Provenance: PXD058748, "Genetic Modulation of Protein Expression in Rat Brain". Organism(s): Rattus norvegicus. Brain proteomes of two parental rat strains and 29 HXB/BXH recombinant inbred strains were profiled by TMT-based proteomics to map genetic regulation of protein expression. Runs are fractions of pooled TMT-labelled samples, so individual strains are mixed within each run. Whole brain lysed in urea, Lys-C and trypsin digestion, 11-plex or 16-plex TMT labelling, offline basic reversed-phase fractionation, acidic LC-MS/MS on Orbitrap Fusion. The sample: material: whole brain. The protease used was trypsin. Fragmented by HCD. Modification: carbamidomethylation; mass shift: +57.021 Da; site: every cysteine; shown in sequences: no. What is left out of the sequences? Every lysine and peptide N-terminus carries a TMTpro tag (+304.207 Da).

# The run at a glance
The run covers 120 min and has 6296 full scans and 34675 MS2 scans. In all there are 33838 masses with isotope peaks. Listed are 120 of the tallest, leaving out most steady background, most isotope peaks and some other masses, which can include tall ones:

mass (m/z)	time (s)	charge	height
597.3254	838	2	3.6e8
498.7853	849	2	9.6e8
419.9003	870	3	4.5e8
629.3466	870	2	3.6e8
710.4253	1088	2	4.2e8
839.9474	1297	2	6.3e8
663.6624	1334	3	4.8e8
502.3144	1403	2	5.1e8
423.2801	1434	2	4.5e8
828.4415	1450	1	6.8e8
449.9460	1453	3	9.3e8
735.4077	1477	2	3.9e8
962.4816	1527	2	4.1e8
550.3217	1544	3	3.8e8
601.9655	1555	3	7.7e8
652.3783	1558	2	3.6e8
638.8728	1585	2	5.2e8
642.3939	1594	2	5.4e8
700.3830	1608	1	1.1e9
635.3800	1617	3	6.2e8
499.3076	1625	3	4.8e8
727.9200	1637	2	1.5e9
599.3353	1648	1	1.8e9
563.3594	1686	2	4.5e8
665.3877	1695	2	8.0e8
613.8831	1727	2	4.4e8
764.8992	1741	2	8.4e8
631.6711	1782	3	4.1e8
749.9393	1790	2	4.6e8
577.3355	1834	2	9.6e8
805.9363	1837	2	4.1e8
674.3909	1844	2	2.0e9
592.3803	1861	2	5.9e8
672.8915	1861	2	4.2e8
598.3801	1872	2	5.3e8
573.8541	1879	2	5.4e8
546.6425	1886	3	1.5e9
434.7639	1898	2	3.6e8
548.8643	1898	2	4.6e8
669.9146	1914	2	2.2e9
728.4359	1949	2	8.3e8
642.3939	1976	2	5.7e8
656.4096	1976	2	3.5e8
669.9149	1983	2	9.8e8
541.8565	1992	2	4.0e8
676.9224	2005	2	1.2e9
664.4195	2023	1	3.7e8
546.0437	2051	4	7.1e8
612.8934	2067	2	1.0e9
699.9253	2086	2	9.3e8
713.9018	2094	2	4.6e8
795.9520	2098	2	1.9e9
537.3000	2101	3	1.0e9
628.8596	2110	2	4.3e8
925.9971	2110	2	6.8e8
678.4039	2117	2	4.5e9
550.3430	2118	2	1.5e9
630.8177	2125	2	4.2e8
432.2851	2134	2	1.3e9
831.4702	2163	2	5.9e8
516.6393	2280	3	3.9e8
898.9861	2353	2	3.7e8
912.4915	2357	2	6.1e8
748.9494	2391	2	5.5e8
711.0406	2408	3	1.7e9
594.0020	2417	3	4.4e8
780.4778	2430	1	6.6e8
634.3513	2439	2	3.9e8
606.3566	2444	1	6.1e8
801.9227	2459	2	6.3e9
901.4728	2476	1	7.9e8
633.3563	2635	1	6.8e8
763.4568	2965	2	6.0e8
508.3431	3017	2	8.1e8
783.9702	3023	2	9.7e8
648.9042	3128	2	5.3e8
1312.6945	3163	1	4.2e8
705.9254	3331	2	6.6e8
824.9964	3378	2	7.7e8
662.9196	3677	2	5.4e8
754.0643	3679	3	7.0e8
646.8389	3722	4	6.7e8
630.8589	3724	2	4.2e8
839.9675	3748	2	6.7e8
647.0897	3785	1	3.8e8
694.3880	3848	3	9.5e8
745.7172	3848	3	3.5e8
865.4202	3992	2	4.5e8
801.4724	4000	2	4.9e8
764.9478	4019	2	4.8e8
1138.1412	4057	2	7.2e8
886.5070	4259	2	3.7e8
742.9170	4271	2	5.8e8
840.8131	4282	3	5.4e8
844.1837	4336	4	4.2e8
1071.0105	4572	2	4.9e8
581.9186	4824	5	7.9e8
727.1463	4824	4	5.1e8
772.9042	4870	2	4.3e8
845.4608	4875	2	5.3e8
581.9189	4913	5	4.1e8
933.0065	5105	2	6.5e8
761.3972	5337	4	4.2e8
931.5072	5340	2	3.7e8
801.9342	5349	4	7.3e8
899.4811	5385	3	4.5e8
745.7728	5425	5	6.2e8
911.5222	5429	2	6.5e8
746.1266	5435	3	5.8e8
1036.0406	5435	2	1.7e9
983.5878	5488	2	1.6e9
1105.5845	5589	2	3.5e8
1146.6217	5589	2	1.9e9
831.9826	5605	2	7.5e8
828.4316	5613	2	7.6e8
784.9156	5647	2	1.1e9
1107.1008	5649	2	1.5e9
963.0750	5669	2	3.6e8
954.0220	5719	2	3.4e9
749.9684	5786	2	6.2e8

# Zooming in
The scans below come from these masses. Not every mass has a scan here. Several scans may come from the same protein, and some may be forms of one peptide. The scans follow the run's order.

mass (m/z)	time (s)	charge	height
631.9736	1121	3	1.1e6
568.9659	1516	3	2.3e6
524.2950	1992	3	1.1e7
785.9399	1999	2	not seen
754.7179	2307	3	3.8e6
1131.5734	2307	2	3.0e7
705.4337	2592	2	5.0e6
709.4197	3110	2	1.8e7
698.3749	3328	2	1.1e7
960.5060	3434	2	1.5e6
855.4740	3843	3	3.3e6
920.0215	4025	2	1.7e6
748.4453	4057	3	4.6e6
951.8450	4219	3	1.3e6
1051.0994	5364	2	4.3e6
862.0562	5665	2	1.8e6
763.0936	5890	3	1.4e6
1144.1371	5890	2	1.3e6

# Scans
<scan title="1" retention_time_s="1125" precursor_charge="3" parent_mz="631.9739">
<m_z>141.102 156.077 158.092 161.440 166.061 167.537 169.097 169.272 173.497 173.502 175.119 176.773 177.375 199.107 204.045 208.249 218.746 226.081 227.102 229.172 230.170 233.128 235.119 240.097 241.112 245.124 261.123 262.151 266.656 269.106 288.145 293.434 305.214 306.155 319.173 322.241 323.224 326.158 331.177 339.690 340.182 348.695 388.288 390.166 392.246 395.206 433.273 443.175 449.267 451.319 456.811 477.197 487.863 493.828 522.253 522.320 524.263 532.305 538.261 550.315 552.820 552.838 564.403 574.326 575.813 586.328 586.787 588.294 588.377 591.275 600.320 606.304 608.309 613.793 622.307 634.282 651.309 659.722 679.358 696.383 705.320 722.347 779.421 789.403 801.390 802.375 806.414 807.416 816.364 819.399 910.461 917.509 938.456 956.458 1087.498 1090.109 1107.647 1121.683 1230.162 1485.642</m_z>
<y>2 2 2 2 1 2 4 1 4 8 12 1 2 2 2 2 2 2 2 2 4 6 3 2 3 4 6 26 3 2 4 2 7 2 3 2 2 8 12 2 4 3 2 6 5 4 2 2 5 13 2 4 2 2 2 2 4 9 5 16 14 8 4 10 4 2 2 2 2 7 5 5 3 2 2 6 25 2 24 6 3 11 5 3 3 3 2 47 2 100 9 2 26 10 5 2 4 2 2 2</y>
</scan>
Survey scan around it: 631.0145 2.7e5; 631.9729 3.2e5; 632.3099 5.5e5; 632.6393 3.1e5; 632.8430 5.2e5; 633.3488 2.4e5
Annotation:
* 175.12 = y1
* 262.15 = y2
* 651.31 = y5
* 326.16 = y5 2+
* 722.35 = y6
* 819.40 = y7
* 956.46 = y8
* 1087.50 = y9
* 392.25 = b1
* 449.27 = b2
* 550.32 = b3
* 679.36 = b4
* 807.42 = b5
* 938.46 = b6
* 538.26 = b7 2+
* 586.79 = b8 2+
* 622.31 = b9 2+
* 158.09 = y1-NH3
* 245.12 = y2-NH3
* 634.28 = y5-NH3
* 705.32 = y6-NH3
* 801.39 = y7-H2O
* 802.38 = y7-NH3
* 1485.64 = y13-NH3
* 532.31 = b3-H2O
* 789.40 = b5-H2O
* 613.79 = b9-NH3 2+
* 522.32 = a3
* 779.42 = a5
* 910.46 = a6
* 141.10 = int PA-CO
* 169.10 = int PA
* 233.13 = int PY-CO
* 235.12 = int HP
* 241.11 = int MH-CO
* 261.12 = int PY
* 269.11 = int MH
* 306.16 = int HPA
* 390.17 = int PYE
* 477.20 = int PYES
* 305.21 = intact tag
Interpretation: SGTEQMHPAPYESR
Confidence: confident, 99%
Other possibilities: n/a
Source protein: Similar to RalBP1 associated Eps domain containing protein 2 (RalBP1-interacting protein 2) (Predicted) (Reps2, A6K2P2)

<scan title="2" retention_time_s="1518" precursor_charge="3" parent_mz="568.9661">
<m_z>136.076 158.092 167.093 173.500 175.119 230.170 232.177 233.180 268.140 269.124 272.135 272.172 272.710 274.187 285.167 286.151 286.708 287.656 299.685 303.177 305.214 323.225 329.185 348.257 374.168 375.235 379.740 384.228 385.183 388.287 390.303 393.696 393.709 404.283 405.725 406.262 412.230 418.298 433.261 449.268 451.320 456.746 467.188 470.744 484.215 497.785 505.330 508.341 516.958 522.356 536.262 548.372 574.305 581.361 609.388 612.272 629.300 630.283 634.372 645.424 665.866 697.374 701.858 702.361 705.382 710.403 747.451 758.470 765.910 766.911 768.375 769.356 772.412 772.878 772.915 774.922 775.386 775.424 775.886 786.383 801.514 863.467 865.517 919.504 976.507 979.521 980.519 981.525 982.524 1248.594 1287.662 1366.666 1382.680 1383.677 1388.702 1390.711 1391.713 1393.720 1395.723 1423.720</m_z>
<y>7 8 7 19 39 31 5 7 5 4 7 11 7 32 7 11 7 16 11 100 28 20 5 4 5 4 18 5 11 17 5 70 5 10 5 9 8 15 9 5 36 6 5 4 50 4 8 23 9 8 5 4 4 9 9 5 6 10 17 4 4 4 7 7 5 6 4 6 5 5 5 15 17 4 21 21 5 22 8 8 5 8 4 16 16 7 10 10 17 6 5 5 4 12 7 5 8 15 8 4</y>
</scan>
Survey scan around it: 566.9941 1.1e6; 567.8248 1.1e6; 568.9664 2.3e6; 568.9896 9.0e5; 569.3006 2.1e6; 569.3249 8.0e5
Annotation:
* 175.12 = y1
* 303.18 = y2
* 574.31 = y4
* 287.66 = y4 2+
* 786.38 = y6
* 393.70 = y6 2+
* 536.26 = y9 2+
* 406.26 = b1
* 505.33 = b2
* 634.37 = b3
* 747.45 = b4
* 919.50 = b6
* 701.86 = b10 2+
* 158.09 = y1-NH3
* 285.17 = y2-H2O
* 286.15 = y2-NH3
* 768.38 = y6-H2O
* 769.36 = y6-NH3
* 385.18 = y6-NH3 2+
* 484.22 = int DPDR
* 612.27 = int PDRDQ
* 305.21 = intact tag
* 702.36 = b10 2+ M+1
Interpretation: TVELGDPDRDQR
Confidence: confident, 99%
Other possibilities: n/a
Source protein: Death domain-containing membrane protein NRADD (Nradd, Q8K5A9)

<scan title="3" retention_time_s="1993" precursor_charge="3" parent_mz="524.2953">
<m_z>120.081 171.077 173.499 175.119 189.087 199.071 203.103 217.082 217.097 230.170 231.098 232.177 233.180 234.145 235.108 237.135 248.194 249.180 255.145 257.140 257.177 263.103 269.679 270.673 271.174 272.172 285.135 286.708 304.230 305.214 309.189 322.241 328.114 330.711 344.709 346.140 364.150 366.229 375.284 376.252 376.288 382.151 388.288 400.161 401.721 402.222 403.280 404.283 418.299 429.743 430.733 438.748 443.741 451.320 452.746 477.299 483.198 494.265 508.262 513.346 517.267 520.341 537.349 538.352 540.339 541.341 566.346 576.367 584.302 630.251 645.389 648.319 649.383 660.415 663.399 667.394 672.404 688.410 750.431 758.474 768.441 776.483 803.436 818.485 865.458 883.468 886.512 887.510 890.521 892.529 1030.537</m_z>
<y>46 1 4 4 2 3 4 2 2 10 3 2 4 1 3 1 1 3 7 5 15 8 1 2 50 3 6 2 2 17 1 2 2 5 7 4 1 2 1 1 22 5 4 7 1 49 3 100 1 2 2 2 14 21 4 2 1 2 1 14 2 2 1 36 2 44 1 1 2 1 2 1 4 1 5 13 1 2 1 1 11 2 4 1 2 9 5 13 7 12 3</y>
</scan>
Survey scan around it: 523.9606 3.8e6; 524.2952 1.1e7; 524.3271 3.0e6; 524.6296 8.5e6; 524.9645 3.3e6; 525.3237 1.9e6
Annotation:
* 451.32 = y1
* 538.35 = y2
* 269.68 = y2 2+
* 667.39 = y3
* 768.44 = y4
* 883.47 = y5
* 1030.54 = y6
* 584.30 = y7 2+
* 404.28 = b1
* 541.34 = b2
* 271.17 = b2 2+
* 688.41 = b3
* 344.71 = b3 2+
* 803.44 = b4
* 402.22 = b4 2+
* 452.75 = b5 2+
* 517.27 = b6 2+
* 520.34 = y2-H2O
* 649.38 = y3-H2O
* 750.43 = y4-H2O
* 865.46 = y5-H2O
* 443.74 = b5-H2O 2+
* 508.26 = b6-H2O 2+
* 376.29 = a1
* 513.35 = a2
* 660.42 = a3
* 189.09 = int DT-CO
* 199.07 = int DT-H2O
* 203.10 = int TE-CO
* 217.08 = int DT
* 231.10 = int TE
* 235.11 = int FD-CO
* 257.14 = int HF-CO
* 263.10 = int FD
* 285.14 = int HF
* 346.14 = int FDT-H2O
* 364.15 = int FDT
* 400.16 = int HFD
* 120.08 = Imm-F
* 305.21 = intact tag
Interpretation: VHFDTESK
Confidence: confident, 99%
Other possibilities: n/a
Source protein: Elongation factor G, mitochondrial (Gfm1, Q07803)

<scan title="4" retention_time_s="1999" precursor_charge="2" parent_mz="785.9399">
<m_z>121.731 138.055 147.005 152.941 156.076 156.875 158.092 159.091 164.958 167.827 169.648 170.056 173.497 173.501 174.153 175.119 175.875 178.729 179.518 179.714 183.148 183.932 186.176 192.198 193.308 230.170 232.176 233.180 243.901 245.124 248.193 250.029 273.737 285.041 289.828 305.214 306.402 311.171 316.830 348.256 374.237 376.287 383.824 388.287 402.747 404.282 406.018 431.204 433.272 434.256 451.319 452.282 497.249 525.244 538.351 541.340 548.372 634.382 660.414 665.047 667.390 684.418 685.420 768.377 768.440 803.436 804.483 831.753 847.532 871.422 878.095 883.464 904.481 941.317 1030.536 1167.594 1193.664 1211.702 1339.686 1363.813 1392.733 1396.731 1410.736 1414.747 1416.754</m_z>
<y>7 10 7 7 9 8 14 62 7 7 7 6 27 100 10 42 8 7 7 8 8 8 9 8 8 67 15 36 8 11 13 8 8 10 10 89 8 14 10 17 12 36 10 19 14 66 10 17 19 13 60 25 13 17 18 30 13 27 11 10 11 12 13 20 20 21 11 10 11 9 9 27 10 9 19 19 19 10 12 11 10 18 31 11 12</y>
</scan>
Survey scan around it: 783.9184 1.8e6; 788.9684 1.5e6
Same neutral mass as scan 3, in a different charge state and at about the same time. Shared peaks include that scan's b2, b4, y1, y2, y3, y4, y5 and y6.
Annotation:
* 451.32 = y1
* 538.35 = y2
* 667.39 = y3
* 768.44 = y4
* 883.46 = y5
* 1030.54 = y6
* 1167.59 = y7
* 404.28 = b1
* 541.34 = b2
* 803.44 = b4
* 904.48 = b5
* 376.29 = a1
* 660.41 = a3
* 305.21 = intact tag
Interpretation: VHFDTESK
Confidence: confident, 99%
Other possibilities: n/a
Source protein: Elongation factor G, mitochondrial (Gfm1, Q07803)

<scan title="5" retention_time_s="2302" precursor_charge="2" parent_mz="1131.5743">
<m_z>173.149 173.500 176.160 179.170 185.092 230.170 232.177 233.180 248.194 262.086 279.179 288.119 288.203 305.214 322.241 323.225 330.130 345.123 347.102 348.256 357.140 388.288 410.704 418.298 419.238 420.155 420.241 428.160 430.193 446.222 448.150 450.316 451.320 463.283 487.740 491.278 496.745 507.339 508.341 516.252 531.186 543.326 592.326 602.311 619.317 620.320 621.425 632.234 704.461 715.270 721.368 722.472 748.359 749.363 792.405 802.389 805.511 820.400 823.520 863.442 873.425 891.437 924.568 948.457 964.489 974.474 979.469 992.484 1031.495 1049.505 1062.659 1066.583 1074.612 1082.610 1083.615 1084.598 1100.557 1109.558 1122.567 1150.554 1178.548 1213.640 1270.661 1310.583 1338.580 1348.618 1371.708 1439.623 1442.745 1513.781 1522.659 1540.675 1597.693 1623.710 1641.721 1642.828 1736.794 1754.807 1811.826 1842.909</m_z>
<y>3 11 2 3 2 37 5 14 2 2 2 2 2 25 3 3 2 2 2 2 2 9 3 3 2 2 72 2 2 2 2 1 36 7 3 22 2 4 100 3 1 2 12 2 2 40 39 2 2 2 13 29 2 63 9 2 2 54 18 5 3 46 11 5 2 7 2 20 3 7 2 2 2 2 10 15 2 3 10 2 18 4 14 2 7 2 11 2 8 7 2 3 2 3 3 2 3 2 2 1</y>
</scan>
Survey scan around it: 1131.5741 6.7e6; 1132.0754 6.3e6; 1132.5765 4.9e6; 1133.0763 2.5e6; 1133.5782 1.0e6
Annotation:
* 451.32 = y1
* 508.34 = y2
* 621.43 = y3
* 722.47 = y4
* 823.52 = y5
* 924.57 = y6
* 1084.60 = y7
* 1213.64 = y8
* 1270.66 = y9
* 1371.71 = y10
* 1442.75 = y11
* 1513.78 = y12
* 1642.83 = y13
* 1842.91 = y15
* 420.24 = b1
* 491.28 = b2
* 620.32 = b3
* 749.36 = b4
* 820.40 = b5
* 891.44 = b6
* 992.48 = b7
* 1049.51 = b8
* 1178.55 = b9
* 1338.58 = b10
* 1439.62 = b11
* 1540.68 = b12
* 1641.72 = b13
* 1754.81 = b14
* 1811.83 = b15
* 704.46 = y4-H2O
* 805.51 = y5-H2O
* 1066.58 = y7-H2O
* 602.31 = b3-H2O
* 802.39 = b5-H2O
* 873.43 = b6-H2O
* 974.47 = b7-H2O
* 1031.50 = b8-H2O
* 1522.66 = b12-H2O
* 1623.71 = b13-H2O
* 1736.79 = b14-H2O
* 463.28 = a2
* 592.33 = a3
* 721.37 = a4
* 792.41 = a5
* 863.44 = a6
* 964.49 = a7
* 1150.55 = a9
* 1310.58 = a10
* 1122.57 = prec-H2O 2+
* 262.09 = int CT
* 288.12 = int TGE
* 330.13 = int AEE
* 347.10 = int GEC
* 448.15 = int TGEC
* 305.21 = intact tag
Interpretation: DAEEAATGECTTTLGK
Confidence: confident, 99%
Other possibilities: n/a
Source protein: T-kininogen 2 (P08932) (or a close relative)

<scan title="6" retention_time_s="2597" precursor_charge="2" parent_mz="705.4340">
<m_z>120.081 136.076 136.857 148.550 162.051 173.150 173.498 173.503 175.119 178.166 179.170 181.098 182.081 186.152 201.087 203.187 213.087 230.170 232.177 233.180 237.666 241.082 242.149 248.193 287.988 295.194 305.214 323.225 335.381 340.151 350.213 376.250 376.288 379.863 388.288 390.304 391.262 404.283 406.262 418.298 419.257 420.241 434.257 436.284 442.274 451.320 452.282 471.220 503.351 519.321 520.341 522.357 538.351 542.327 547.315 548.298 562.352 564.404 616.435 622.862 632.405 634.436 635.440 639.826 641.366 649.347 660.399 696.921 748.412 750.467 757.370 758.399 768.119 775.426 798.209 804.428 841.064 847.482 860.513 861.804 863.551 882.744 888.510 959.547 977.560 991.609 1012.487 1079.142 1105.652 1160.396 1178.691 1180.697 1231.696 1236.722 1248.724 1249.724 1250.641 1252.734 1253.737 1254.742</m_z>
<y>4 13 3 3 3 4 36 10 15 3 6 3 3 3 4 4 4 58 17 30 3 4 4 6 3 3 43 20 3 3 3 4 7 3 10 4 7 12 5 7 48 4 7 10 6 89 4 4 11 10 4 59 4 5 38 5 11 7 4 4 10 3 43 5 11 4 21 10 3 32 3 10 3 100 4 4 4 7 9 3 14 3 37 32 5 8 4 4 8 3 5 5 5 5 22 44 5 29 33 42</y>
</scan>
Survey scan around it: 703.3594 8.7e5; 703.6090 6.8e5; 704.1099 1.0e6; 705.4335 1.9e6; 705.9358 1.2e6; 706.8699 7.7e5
Annotation:
* 451.32 = y1
* 522.36 = y2
* 635.44 = y3
* 750.47 = y4
* 863.55 = y5
* 991.61 = y6
* 419.26 = b1
* 547.32 = b2
* 660.40 = b3
* 775.43 = b4
* 888.51 = b5
* 959.55 = b6
* 758.40 = b4-NH3
* 391.26 = a1
* 519.32 = a2
* 632.41 = a3
* 860.51 = a5
* 696.92 = prec-NH3 2+
* 242.15 = int QL
* 305.21 = intact tag
Interpretation: NQLDIAK
Confidence: confident, 99%
Other possibilities: n/a
Source protein: ATP-binding cassette sub-family A member 2 (Abca2, Q9ESR9)

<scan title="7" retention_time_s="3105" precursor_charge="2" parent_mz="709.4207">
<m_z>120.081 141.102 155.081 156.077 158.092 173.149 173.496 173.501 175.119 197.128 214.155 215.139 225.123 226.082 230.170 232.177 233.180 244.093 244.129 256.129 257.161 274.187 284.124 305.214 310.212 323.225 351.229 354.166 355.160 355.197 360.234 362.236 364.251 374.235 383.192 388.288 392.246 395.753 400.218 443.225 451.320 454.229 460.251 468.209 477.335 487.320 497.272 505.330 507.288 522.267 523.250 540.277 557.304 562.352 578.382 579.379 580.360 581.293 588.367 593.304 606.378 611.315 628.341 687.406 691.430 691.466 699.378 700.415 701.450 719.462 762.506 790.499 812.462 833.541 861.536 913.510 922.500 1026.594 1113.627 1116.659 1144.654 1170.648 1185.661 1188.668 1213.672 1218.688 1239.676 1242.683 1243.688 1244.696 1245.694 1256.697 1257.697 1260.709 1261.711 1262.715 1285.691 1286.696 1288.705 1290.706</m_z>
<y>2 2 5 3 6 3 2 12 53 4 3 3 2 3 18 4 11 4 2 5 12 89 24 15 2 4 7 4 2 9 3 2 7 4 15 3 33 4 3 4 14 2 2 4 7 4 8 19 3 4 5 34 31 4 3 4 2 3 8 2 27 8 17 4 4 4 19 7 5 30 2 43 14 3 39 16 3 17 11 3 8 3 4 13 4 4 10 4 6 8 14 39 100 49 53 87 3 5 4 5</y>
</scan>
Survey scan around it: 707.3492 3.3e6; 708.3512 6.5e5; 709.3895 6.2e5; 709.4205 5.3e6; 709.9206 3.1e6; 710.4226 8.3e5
Annotation:
* 175.12 = y1
* 274.19 = y2
* 460.25 = y4
* 557.30 = y5
* 628.34 = y6
* 699.38 = y7
* 812.46 = y8
* 913.51 = y9
* 1026.59 = y10
* 392.25 = b1
* 505.33 = b2
* 606.38 = b3
* 719.46 = b4
* 790.50 = b5
* 861.54 = b6
* 1144.65 = b9
* 158.09 = y1-NH3
* 257.16 = y2-NH3
* 443.23 = y4-NH3
* 540.28 = y5-NH3
* 611.32 = y6-NH3
* 487.32 = b2-H2O
* 588.37 = b3-H2O
* 701.45 = b4-H2O
* 364.25 = a1
* 477.34 = a2
* 578.38 = a3
* 691.47 = a4
* 762.51 = a5
* 833.54 = a6
* 1116.66 = a9
* 700.42 = prec-H2O 2+
* 155.08 = int PG
* 197.13 = int LT-H2O
* 215.14 = int LT
* 284.12 = int PGE
* 355.16 = int APGE
* 383.19 = int PGEV
* 305.21 = intact tag
Interpretation: SLTLAAPGEVR
Confidence: confident, 99%
Other possibilities: n/a
Source protein: Potassium voltage-gated channel subfamily A member 6 (Kcna6, P17659)

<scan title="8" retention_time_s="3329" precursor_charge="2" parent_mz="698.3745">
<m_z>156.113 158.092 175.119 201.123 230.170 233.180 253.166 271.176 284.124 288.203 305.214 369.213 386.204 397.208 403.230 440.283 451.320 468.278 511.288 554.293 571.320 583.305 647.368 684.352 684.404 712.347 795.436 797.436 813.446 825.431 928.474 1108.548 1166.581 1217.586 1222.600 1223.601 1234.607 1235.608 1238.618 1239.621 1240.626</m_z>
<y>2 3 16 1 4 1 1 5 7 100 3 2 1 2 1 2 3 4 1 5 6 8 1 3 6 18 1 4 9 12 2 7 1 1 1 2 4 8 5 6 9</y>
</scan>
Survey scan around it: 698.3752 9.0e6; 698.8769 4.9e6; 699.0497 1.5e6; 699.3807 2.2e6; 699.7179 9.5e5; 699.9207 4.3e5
Annotation:
* 175.12 = y1
* 288.20 = y2
* 403.23 = y3
* 571.32 = y5
* 684.40 = y6
* 813.45 = y7
* 928.47 = y8
* 468.28 = b1
* 583.31 = b2
* 712.35 = b3
* 825.43 = b4
* 1108.55 = b7
* 158.09 = y1-NH3
* 271.18 = y2-NH3
* 386.20 = y3-NH3
* 554.29 = y5-NH3
* 795.44 = y7-H2O
* 440.28 = a1
* 684.35 = a3
* 797.44 = a4
* 284.12 = int PAD
* 397.21 = int IPAD
* 305.21 = intact tag
Interpretation: YDEIPADLR
Confidence: confident, 99%
Other possibilities: n/a
Source protein: Elongation factor G, mitochondrial (Gfm1, Q07803)

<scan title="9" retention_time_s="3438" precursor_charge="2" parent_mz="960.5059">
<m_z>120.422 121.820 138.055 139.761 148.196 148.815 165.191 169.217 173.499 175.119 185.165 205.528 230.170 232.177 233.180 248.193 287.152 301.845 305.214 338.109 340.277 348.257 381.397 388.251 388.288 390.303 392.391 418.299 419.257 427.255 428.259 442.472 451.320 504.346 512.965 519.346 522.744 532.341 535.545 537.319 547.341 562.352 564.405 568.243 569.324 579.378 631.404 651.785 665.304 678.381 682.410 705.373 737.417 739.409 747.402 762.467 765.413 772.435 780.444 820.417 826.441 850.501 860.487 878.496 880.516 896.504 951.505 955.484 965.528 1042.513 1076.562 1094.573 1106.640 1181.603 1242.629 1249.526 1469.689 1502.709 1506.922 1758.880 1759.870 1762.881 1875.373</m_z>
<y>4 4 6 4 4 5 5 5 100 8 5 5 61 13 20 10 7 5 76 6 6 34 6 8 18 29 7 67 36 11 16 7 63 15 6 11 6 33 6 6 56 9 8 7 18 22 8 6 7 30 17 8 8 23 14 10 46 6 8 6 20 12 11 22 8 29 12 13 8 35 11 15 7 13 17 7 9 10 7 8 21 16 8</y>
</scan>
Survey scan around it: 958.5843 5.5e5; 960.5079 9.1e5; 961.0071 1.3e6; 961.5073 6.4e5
Annotation:
* 451.32 = y1
* 579.38 = y2
* 739.41 = y3
* 826.44 = y4
* 955.48 = y5
* 1042.51 = y6
* 1242.63 = y8
* 1502.71 = y10
* 418.30 = b1
* 547.34 = b2
* 678.38 = b3
* 765.41 = b4
* 878.50 = b5
* 965.53 = b6
* 1094.57 = b7
* 1181.60 = b8
* 1469.69 = b10
* 562.35 = y2-NH3
* 747.40 = b4-H2O
* 860.49 = b5-H2O
* 1076.56 = b7-H2O
* 390.30 = a1
* 519.35 = a2
* 737.42 = a4
* 850.50 = a5
* 951.51 = prec-H2O 2+
* 305.21 = intact tag
Interpretation: LEMSISESCQK
Confidence: confident, 99%
Other possibilities: n/a
Source protein: Transmembrane protein 132B (Tmem132b, A0A0G2K3D9)

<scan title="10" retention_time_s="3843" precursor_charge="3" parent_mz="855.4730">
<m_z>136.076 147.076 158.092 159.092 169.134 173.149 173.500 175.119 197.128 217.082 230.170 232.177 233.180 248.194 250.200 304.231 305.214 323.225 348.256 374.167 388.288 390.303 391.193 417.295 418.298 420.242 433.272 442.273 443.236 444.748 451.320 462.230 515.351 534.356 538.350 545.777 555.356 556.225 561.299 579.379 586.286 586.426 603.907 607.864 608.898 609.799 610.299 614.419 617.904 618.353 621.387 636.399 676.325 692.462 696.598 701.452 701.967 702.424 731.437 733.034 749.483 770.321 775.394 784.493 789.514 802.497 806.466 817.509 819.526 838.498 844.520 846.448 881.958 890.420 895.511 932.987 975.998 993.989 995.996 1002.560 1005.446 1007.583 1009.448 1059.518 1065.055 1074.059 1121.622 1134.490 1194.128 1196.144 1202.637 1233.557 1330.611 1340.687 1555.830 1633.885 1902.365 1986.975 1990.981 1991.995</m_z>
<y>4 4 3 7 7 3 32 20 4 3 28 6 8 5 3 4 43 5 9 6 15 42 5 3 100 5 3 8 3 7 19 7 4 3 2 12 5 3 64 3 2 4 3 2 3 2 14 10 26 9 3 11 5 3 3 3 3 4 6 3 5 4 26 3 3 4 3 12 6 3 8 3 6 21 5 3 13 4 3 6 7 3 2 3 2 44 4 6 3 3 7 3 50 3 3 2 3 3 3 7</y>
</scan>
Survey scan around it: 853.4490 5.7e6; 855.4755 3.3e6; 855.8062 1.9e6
Annotation:
* 175.12 = y1
* 391.19 = y3
* 462.23 = y4
* 561.30 = y5
* 676.33 = y6
* 775.39 = y7
* 890.42 = y8
* 1005.45 = y9
* 1134.49 = y10
* 1233.56 = y11
* 1330.61 = y12
* 881.96 = y13 2+
* 976.00 = y15 2+
* 1074.06 = y17 2+
* 418.30 = b1
* 515.35 = b2
* 614.42 = b3
* 701.45 = b4
* 802.50 = b5
* 617.90 = b6 2+
* 895.51 = b11 2+
* 1002.56 = b13 2+
* 158.09 = y1-NH3
* 374.17 = y3-NH3
* 1065.06 = y17-H2O 2+
* 784.49 = b5-H2O
* 608.90 = b6-H2O 2+
* 390.30 = a1
* 586.43 = a3
* 169.13 = int PV-CO
* 197.13 = int PV
* 217.08 = int SE
* 534.36 = int TK
* 556.23 = int PVEDD
* 621.39 = int STK
* 817.51 = int PVSTK
* 305.21 = intact tag
Interpretation: LPVSTKPVEDDVDVASER
Confidence: confident, 99%
Other possibilities: n/a
Source protein: ATP-binding cassette sub-family A member 2 (Abca2, Q9ESR9)

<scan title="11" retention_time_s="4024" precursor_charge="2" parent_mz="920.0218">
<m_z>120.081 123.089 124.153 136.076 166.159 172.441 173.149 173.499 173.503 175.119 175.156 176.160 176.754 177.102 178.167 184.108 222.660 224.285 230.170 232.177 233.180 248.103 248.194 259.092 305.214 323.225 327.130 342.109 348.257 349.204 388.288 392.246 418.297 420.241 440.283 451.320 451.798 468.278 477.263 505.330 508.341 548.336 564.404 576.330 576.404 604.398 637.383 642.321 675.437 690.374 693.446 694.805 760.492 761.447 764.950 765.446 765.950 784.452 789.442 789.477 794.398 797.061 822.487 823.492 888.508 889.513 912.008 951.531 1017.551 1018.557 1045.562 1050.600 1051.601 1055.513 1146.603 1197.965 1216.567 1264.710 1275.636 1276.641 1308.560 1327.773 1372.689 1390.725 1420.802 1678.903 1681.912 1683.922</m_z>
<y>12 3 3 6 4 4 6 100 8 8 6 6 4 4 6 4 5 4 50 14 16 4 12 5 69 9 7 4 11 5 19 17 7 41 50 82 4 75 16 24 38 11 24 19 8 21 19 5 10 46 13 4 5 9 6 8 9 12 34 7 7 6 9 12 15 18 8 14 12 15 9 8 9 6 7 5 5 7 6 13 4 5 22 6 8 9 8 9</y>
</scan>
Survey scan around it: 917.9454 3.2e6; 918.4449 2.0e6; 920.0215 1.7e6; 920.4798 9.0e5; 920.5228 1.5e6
Annotation:
* 451.32 = y1
* 564.40 = y2
* 693.45 = y3
* 822.49 = y4
* 951.53 = y5
* 1050.60 = y6
* 420.24 = b1
* 477.26 = b2
* 576.33 = b3
* 690.37 = b4
* 789.44 = b5
* 888.51 = b6
* 1017.55 = b7
* 1146.60 = b8
* 1275.64 = b9
* 675.44 = y3-H2O
* 392.25 = a1
* 548.34 = a3
* 761.45 = a5
* 305.21 = intact tag
* 1018.56 = b7 M+1
* 1051.60 = y6 M+1
Interpretation: DGVNVVEEEIK
Confidence: confident, 99%
Other possibilities: n/a
Source protein: non-specific serine/threonine protein kinase (Bmp2k, A0A8I6GK59)

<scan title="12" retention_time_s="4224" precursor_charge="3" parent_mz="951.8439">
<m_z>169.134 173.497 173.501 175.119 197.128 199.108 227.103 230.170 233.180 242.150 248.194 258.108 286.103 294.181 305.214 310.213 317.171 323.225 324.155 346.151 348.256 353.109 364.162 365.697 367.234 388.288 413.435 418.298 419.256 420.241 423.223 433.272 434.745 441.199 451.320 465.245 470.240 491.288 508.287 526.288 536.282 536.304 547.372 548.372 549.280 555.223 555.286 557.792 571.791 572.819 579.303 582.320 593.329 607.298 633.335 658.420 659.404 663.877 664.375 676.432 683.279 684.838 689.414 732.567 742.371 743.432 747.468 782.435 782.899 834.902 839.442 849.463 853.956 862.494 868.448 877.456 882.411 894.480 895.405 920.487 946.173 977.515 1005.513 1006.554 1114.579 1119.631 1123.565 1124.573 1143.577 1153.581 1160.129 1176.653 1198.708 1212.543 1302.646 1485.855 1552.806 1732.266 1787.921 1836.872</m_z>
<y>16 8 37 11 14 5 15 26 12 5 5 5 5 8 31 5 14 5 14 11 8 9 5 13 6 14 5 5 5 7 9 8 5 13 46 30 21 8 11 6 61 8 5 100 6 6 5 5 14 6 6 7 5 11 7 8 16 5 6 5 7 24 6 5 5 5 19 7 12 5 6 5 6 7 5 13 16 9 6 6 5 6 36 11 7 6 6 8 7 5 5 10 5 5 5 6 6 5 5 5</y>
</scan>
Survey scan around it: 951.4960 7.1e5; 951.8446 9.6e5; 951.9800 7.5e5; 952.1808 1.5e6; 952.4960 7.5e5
Annotation:
* 451.32 = y1
* 548.37 = y2
* 676.43 = y3
* 862.49 = y5
* 1006.55 = y7
* 1119.63 = y8
* 1176.65 = y9
* 1485.86 = y12
* 743.43 = y12 2+
* 465.25 = b1
* 536.28 = b2
* 633.34 = b3
* 877.46 = b5
* 1005.51 = b6
* 571.79 = b7 2+
* 684.84 = b9 2+
* 782.90 = b11 2+
* 839.44 = b12 2+
* 1153.58 = b19 2+
* 658.42 = y3-H2O
* 659.40 = y3-NH3
* 1124.57 = b7-H2O
* 508.29 = a2
* 849.46 = a5
* 977.52 = a6
* 946.17 = prec-NH3 3+
* 169.13 = int PV-CO
* 197.13 = int PV
* 199.11 = int PE-CO
* 227.10 = int PE
* 258.11 = int EQ
* 310.21 = int PVL
* 324.16 = int PEP
* 346.15 = int HPE-H2O
* 364.16 = int HPE
* 367.23 = int PVLG
* 423.22 = int PEPV
* 470.24 = int PPFQ
* 536.30 = int PEPVL
* 593.33 = int PEPVLG
* 607.30 = int PPFQH
* 305.21 = intact tag
Interpretation: CAPPFQHPEPVLGLGSGEQPK
Confidence: confident, 99%
Other possibilities: n/a
Source protein: NAC alpha domain containing (Nacad, A0ABK0L8A8)

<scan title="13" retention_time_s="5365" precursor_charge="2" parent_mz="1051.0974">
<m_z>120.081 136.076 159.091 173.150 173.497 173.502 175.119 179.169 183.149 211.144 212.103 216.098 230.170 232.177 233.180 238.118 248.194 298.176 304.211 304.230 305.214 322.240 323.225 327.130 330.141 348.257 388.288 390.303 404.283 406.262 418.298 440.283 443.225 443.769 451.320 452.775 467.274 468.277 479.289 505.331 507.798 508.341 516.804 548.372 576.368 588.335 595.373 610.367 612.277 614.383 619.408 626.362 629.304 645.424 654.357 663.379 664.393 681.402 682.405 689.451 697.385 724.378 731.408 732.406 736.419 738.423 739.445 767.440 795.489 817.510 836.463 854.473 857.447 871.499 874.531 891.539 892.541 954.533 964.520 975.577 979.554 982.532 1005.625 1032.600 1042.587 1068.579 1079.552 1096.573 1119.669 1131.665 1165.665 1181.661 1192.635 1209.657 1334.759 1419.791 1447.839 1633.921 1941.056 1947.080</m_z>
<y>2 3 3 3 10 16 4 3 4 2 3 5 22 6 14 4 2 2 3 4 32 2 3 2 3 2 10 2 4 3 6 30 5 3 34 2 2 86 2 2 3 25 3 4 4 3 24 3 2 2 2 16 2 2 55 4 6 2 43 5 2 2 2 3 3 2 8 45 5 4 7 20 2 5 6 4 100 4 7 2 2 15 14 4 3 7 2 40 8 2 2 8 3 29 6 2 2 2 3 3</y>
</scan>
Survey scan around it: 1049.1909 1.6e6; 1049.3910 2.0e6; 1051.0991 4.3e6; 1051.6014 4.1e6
Annotation:
* 451.32 = y1
* 508.34 = y2
* 595.37 = y3
* 682.41 = y4
* 795.49 = y5
* 892.54 = y6
* 1005.63 = y7
* 1119.67 = y8
* 1334.76 = y10
* 1447.84 = y11
* 1633.92 = y12
* 468.28 = b1
* 654.36 = b2
* 767.44 = b3
* 854.47 = b4
* 982.53 = b5
* 1096.57 = b6
* 1209.66 = b7
* 1419.79 = b9
* 664.39 = y4-H2O
* 874.53 = y6-H2O
* 836.46 = b4-H2O
* 964.52 = b5-H2O
* 1079.55 = b6-NH3
* 1192.64 = b7-NH3
* 440.28 = a1
* 626.36 = a2
* 739.45 = a3
* 954.53 = a5
* 1068.58 = a6
* 1181.66 = a7
* 1042.59 = prec-NH3 2+
* 183.15 = int LP-CO
* 211.14 = int LP
* 216.10 = int SQ
* 298.18 = int PIS
* 330.14 = int SQN
* 443.23 = int LSQN
* 136.08 = Imm-Y
* 159.09 = Imm-W
* 305.21 = intact tag
Interpretation: YWLSQNLPISSGK
Confidence: confident, 99%
Other possibilities: n/a
Source protein: 3-mercaptopyruvate sulfurtransferase (Mpst, P97532)

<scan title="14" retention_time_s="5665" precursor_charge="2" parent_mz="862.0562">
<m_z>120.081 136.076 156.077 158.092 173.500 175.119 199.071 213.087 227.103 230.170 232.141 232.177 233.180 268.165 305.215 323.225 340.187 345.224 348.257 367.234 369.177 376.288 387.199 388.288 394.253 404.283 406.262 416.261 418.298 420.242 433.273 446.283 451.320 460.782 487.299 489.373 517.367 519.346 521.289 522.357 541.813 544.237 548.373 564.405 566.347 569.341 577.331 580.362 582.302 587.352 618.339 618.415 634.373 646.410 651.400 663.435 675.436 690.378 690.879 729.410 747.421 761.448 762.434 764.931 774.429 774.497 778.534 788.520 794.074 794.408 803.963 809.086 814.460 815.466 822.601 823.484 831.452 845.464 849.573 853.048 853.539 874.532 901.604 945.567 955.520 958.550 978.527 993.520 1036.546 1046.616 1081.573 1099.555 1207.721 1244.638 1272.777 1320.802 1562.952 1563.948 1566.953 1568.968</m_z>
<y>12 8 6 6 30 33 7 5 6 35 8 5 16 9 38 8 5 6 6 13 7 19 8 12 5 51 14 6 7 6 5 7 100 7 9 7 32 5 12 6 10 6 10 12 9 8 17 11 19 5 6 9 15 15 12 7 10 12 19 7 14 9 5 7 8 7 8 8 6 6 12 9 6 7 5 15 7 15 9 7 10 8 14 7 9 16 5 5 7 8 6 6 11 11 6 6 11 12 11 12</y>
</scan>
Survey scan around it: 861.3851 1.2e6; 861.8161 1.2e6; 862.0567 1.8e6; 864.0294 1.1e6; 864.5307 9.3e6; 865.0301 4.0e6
Annotation:
* 451.32 = y1
* 564.41 = y2
* 778.53 = y4
* 849.57 = y5
* 406.26 = b1
* 519.35 = b2
* 761.45 = b4
* 874.53 = b5
* 945.57 = b6
* 1046.62 = b7
* 1272.78 = b9
* 853.05 = prec-H2O 2+
* 853.54 = prec-NH3 2+
* 305.22 = intact tag
Interpretation: TLQNIATLLK
Confidence: fairly confident, 90%
Other possibilities: n/a
Source protein: Conserved oligomeric Golgi complex subunit 7 (Cog7, Q3T1G7)

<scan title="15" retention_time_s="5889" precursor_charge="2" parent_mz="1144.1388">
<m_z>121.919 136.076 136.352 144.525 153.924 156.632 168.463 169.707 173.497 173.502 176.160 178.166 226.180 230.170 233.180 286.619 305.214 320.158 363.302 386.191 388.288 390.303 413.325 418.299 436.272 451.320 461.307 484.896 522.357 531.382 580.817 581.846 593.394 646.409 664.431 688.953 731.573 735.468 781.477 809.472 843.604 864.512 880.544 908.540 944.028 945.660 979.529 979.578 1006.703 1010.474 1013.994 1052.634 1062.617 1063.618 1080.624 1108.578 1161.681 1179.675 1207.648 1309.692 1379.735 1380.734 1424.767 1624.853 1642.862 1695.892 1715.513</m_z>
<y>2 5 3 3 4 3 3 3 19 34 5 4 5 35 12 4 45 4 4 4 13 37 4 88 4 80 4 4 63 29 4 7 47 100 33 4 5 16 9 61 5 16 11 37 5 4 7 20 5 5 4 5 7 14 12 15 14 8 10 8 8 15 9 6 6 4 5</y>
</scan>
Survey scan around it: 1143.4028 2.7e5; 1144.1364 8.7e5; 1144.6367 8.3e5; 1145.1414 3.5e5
Annotation:
* 451.32 = y1
* 522.36 = y2
* 593.39 = y3
* 664.43 = y4
* 735.47 = y5
* 864.51 = y6
* 979.53 = y7
* 1108.58 = y8
* 1207.65 = y9
* 1379.74 = y11
* 418.30 = b1
* 531.38 = b2
* 646.41 = b3
* 809.47 = b4
* 908.54 = b5
* 979.58 = b6
* 1080.62 = b7
* 1062.62 = b7-H2O
* 1161.68 = b8-H2O
* 390.30 = a1
* 781.48 = a4
* 880.54 = a5
* 1052.63 = a7
* 136.08 = Imm-Y
* 305.21 = intact tag
Interpretation: LLDYVATVEDEAAAAK
Confidence: confident, 99%
Other possibilities: n/a
Source protein: Dual E2 ubiquitin-conjugating enzyme/E3 ubiquitin-protein ligase BIRC6 (Birc6, A0A0G2JZ53)

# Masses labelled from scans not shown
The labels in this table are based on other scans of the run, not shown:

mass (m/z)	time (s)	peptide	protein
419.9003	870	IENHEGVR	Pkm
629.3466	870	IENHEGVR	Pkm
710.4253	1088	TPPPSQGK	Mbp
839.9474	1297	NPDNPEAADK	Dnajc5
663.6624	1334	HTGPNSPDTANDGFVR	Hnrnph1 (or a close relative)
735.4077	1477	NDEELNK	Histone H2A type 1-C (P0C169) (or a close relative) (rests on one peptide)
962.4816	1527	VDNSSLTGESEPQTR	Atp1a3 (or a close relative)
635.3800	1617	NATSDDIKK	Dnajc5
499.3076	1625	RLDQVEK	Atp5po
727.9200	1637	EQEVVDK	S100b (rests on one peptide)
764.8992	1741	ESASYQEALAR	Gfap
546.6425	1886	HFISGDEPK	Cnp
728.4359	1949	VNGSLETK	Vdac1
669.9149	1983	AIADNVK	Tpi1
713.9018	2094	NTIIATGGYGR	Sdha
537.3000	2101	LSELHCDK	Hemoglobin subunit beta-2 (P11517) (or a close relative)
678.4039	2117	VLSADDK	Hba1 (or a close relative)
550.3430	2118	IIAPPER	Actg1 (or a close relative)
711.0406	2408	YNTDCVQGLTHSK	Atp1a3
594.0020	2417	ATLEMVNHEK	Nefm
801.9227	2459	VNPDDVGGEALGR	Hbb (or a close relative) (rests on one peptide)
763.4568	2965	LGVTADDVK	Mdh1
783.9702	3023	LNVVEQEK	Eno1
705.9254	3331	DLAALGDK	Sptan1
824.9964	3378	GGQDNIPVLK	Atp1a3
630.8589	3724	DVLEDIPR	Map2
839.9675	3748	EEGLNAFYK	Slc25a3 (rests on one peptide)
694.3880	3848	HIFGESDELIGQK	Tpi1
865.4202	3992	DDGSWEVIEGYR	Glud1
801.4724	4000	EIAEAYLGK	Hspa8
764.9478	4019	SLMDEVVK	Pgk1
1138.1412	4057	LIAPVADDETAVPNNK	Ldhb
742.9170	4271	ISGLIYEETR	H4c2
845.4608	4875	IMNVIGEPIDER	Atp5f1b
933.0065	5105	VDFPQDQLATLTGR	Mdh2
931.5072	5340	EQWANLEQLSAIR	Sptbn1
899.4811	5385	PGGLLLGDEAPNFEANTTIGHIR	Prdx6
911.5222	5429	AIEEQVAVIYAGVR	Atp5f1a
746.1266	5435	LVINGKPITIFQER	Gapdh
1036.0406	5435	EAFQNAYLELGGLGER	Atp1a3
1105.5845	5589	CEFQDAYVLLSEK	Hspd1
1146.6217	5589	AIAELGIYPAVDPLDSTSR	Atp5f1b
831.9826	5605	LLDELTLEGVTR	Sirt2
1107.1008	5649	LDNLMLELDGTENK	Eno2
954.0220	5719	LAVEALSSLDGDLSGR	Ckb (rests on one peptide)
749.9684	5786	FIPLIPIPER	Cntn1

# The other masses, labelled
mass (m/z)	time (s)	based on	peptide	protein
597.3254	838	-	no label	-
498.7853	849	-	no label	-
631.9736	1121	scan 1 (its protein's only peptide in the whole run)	SGTEQMHPAPYESR	Reps2 (rests on one peptide)
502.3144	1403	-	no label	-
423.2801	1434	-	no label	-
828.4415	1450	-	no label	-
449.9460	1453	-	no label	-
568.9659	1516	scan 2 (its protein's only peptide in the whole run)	TVELGDPDRDQR	Nradd (rests on one peptide)
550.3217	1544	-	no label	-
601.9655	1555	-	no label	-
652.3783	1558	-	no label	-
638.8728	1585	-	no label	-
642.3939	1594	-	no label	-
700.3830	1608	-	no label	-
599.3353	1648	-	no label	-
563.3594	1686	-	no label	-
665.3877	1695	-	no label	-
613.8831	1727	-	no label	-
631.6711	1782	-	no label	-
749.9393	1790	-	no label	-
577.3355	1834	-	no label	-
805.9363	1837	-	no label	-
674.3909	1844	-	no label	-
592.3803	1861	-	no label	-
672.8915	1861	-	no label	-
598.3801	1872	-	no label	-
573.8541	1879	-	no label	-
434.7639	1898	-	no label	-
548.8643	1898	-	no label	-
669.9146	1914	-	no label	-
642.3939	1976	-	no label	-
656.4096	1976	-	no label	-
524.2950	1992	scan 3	VHFDTESK	Gfm1
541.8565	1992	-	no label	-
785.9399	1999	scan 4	VHFDTESK	Gfm1
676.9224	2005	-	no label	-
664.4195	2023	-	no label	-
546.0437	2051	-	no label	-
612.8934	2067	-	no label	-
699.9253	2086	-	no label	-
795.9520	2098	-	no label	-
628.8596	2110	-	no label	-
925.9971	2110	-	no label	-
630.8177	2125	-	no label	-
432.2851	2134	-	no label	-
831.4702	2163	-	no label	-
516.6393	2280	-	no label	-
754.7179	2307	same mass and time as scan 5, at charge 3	DAEEAATGECTTTLGK	T-kininogen 2 (P08932) (or a close relative)
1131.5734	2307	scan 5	DAEEAATGECTTTLGK	T-kininogen 2 (P08932) (or a close relative)
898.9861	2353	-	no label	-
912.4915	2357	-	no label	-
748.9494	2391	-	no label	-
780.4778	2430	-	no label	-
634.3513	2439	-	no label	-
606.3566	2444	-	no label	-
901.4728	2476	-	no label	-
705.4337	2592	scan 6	NQLDIAK	Abca2
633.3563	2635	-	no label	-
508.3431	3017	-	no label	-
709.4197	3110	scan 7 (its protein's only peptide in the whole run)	SLTLAAPGEVR	Kcna6 (rests on one peptide)
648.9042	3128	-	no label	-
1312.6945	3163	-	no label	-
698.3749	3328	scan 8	YDEIPADLR	Gfm1
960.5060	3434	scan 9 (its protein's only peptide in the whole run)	LEMSISESCQK	Tmem132b (rests on one peptide)
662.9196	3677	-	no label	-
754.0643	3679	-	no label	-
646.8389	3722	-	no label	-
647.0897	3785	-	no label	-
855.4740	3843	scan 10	LPVSTKPVEDDVDVASER	Abca2
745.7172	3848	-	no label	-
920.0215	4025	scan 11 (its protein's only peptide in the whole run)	DGVNVVEEEIK	Bmp2k (rests on one peptide)
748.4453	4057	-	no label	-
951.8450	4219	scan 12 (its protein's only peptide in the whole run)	CAPPFQHPEPVLGLGSGEQPK	Nacad (rests on one peptide)
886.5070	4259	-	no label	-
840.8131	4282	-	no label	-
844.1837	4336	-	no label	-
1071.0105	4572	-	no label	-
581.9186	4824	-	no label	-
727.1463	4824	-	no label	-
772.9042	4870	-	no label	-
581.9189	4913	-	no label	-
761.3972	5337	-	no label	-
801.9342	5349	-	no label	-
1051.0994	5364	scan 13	YWLSQNLPISSGK	Mpst
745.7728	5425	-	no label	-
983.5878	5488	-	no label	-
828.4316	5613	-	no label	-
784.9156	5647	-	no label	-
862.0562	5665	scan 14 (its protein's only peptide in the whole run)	TLQNIATLLK	Cog7 (rests on one peptide)
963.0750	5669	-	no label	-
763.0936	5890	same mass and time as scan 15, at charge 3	LLDYVATVEDEAAAAK	Birc6
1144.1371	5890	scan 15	LLDYVATVEDEAAAAK	Birc6

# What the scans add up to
- Scans 3, 4 and 8: 2 peptides of Elongation factor G, mitochondrial (Gfm1, Q07803). These scans cover residues 236-244 and 482-489 of its 751 residues.
- Scans 6 and 10: 2 peptides of ATP-binding cassette sub-family A member 2 (Abca2, Q9ESR9). These scans cover residues 288-294 and 2021-2038 of its 2434 residues.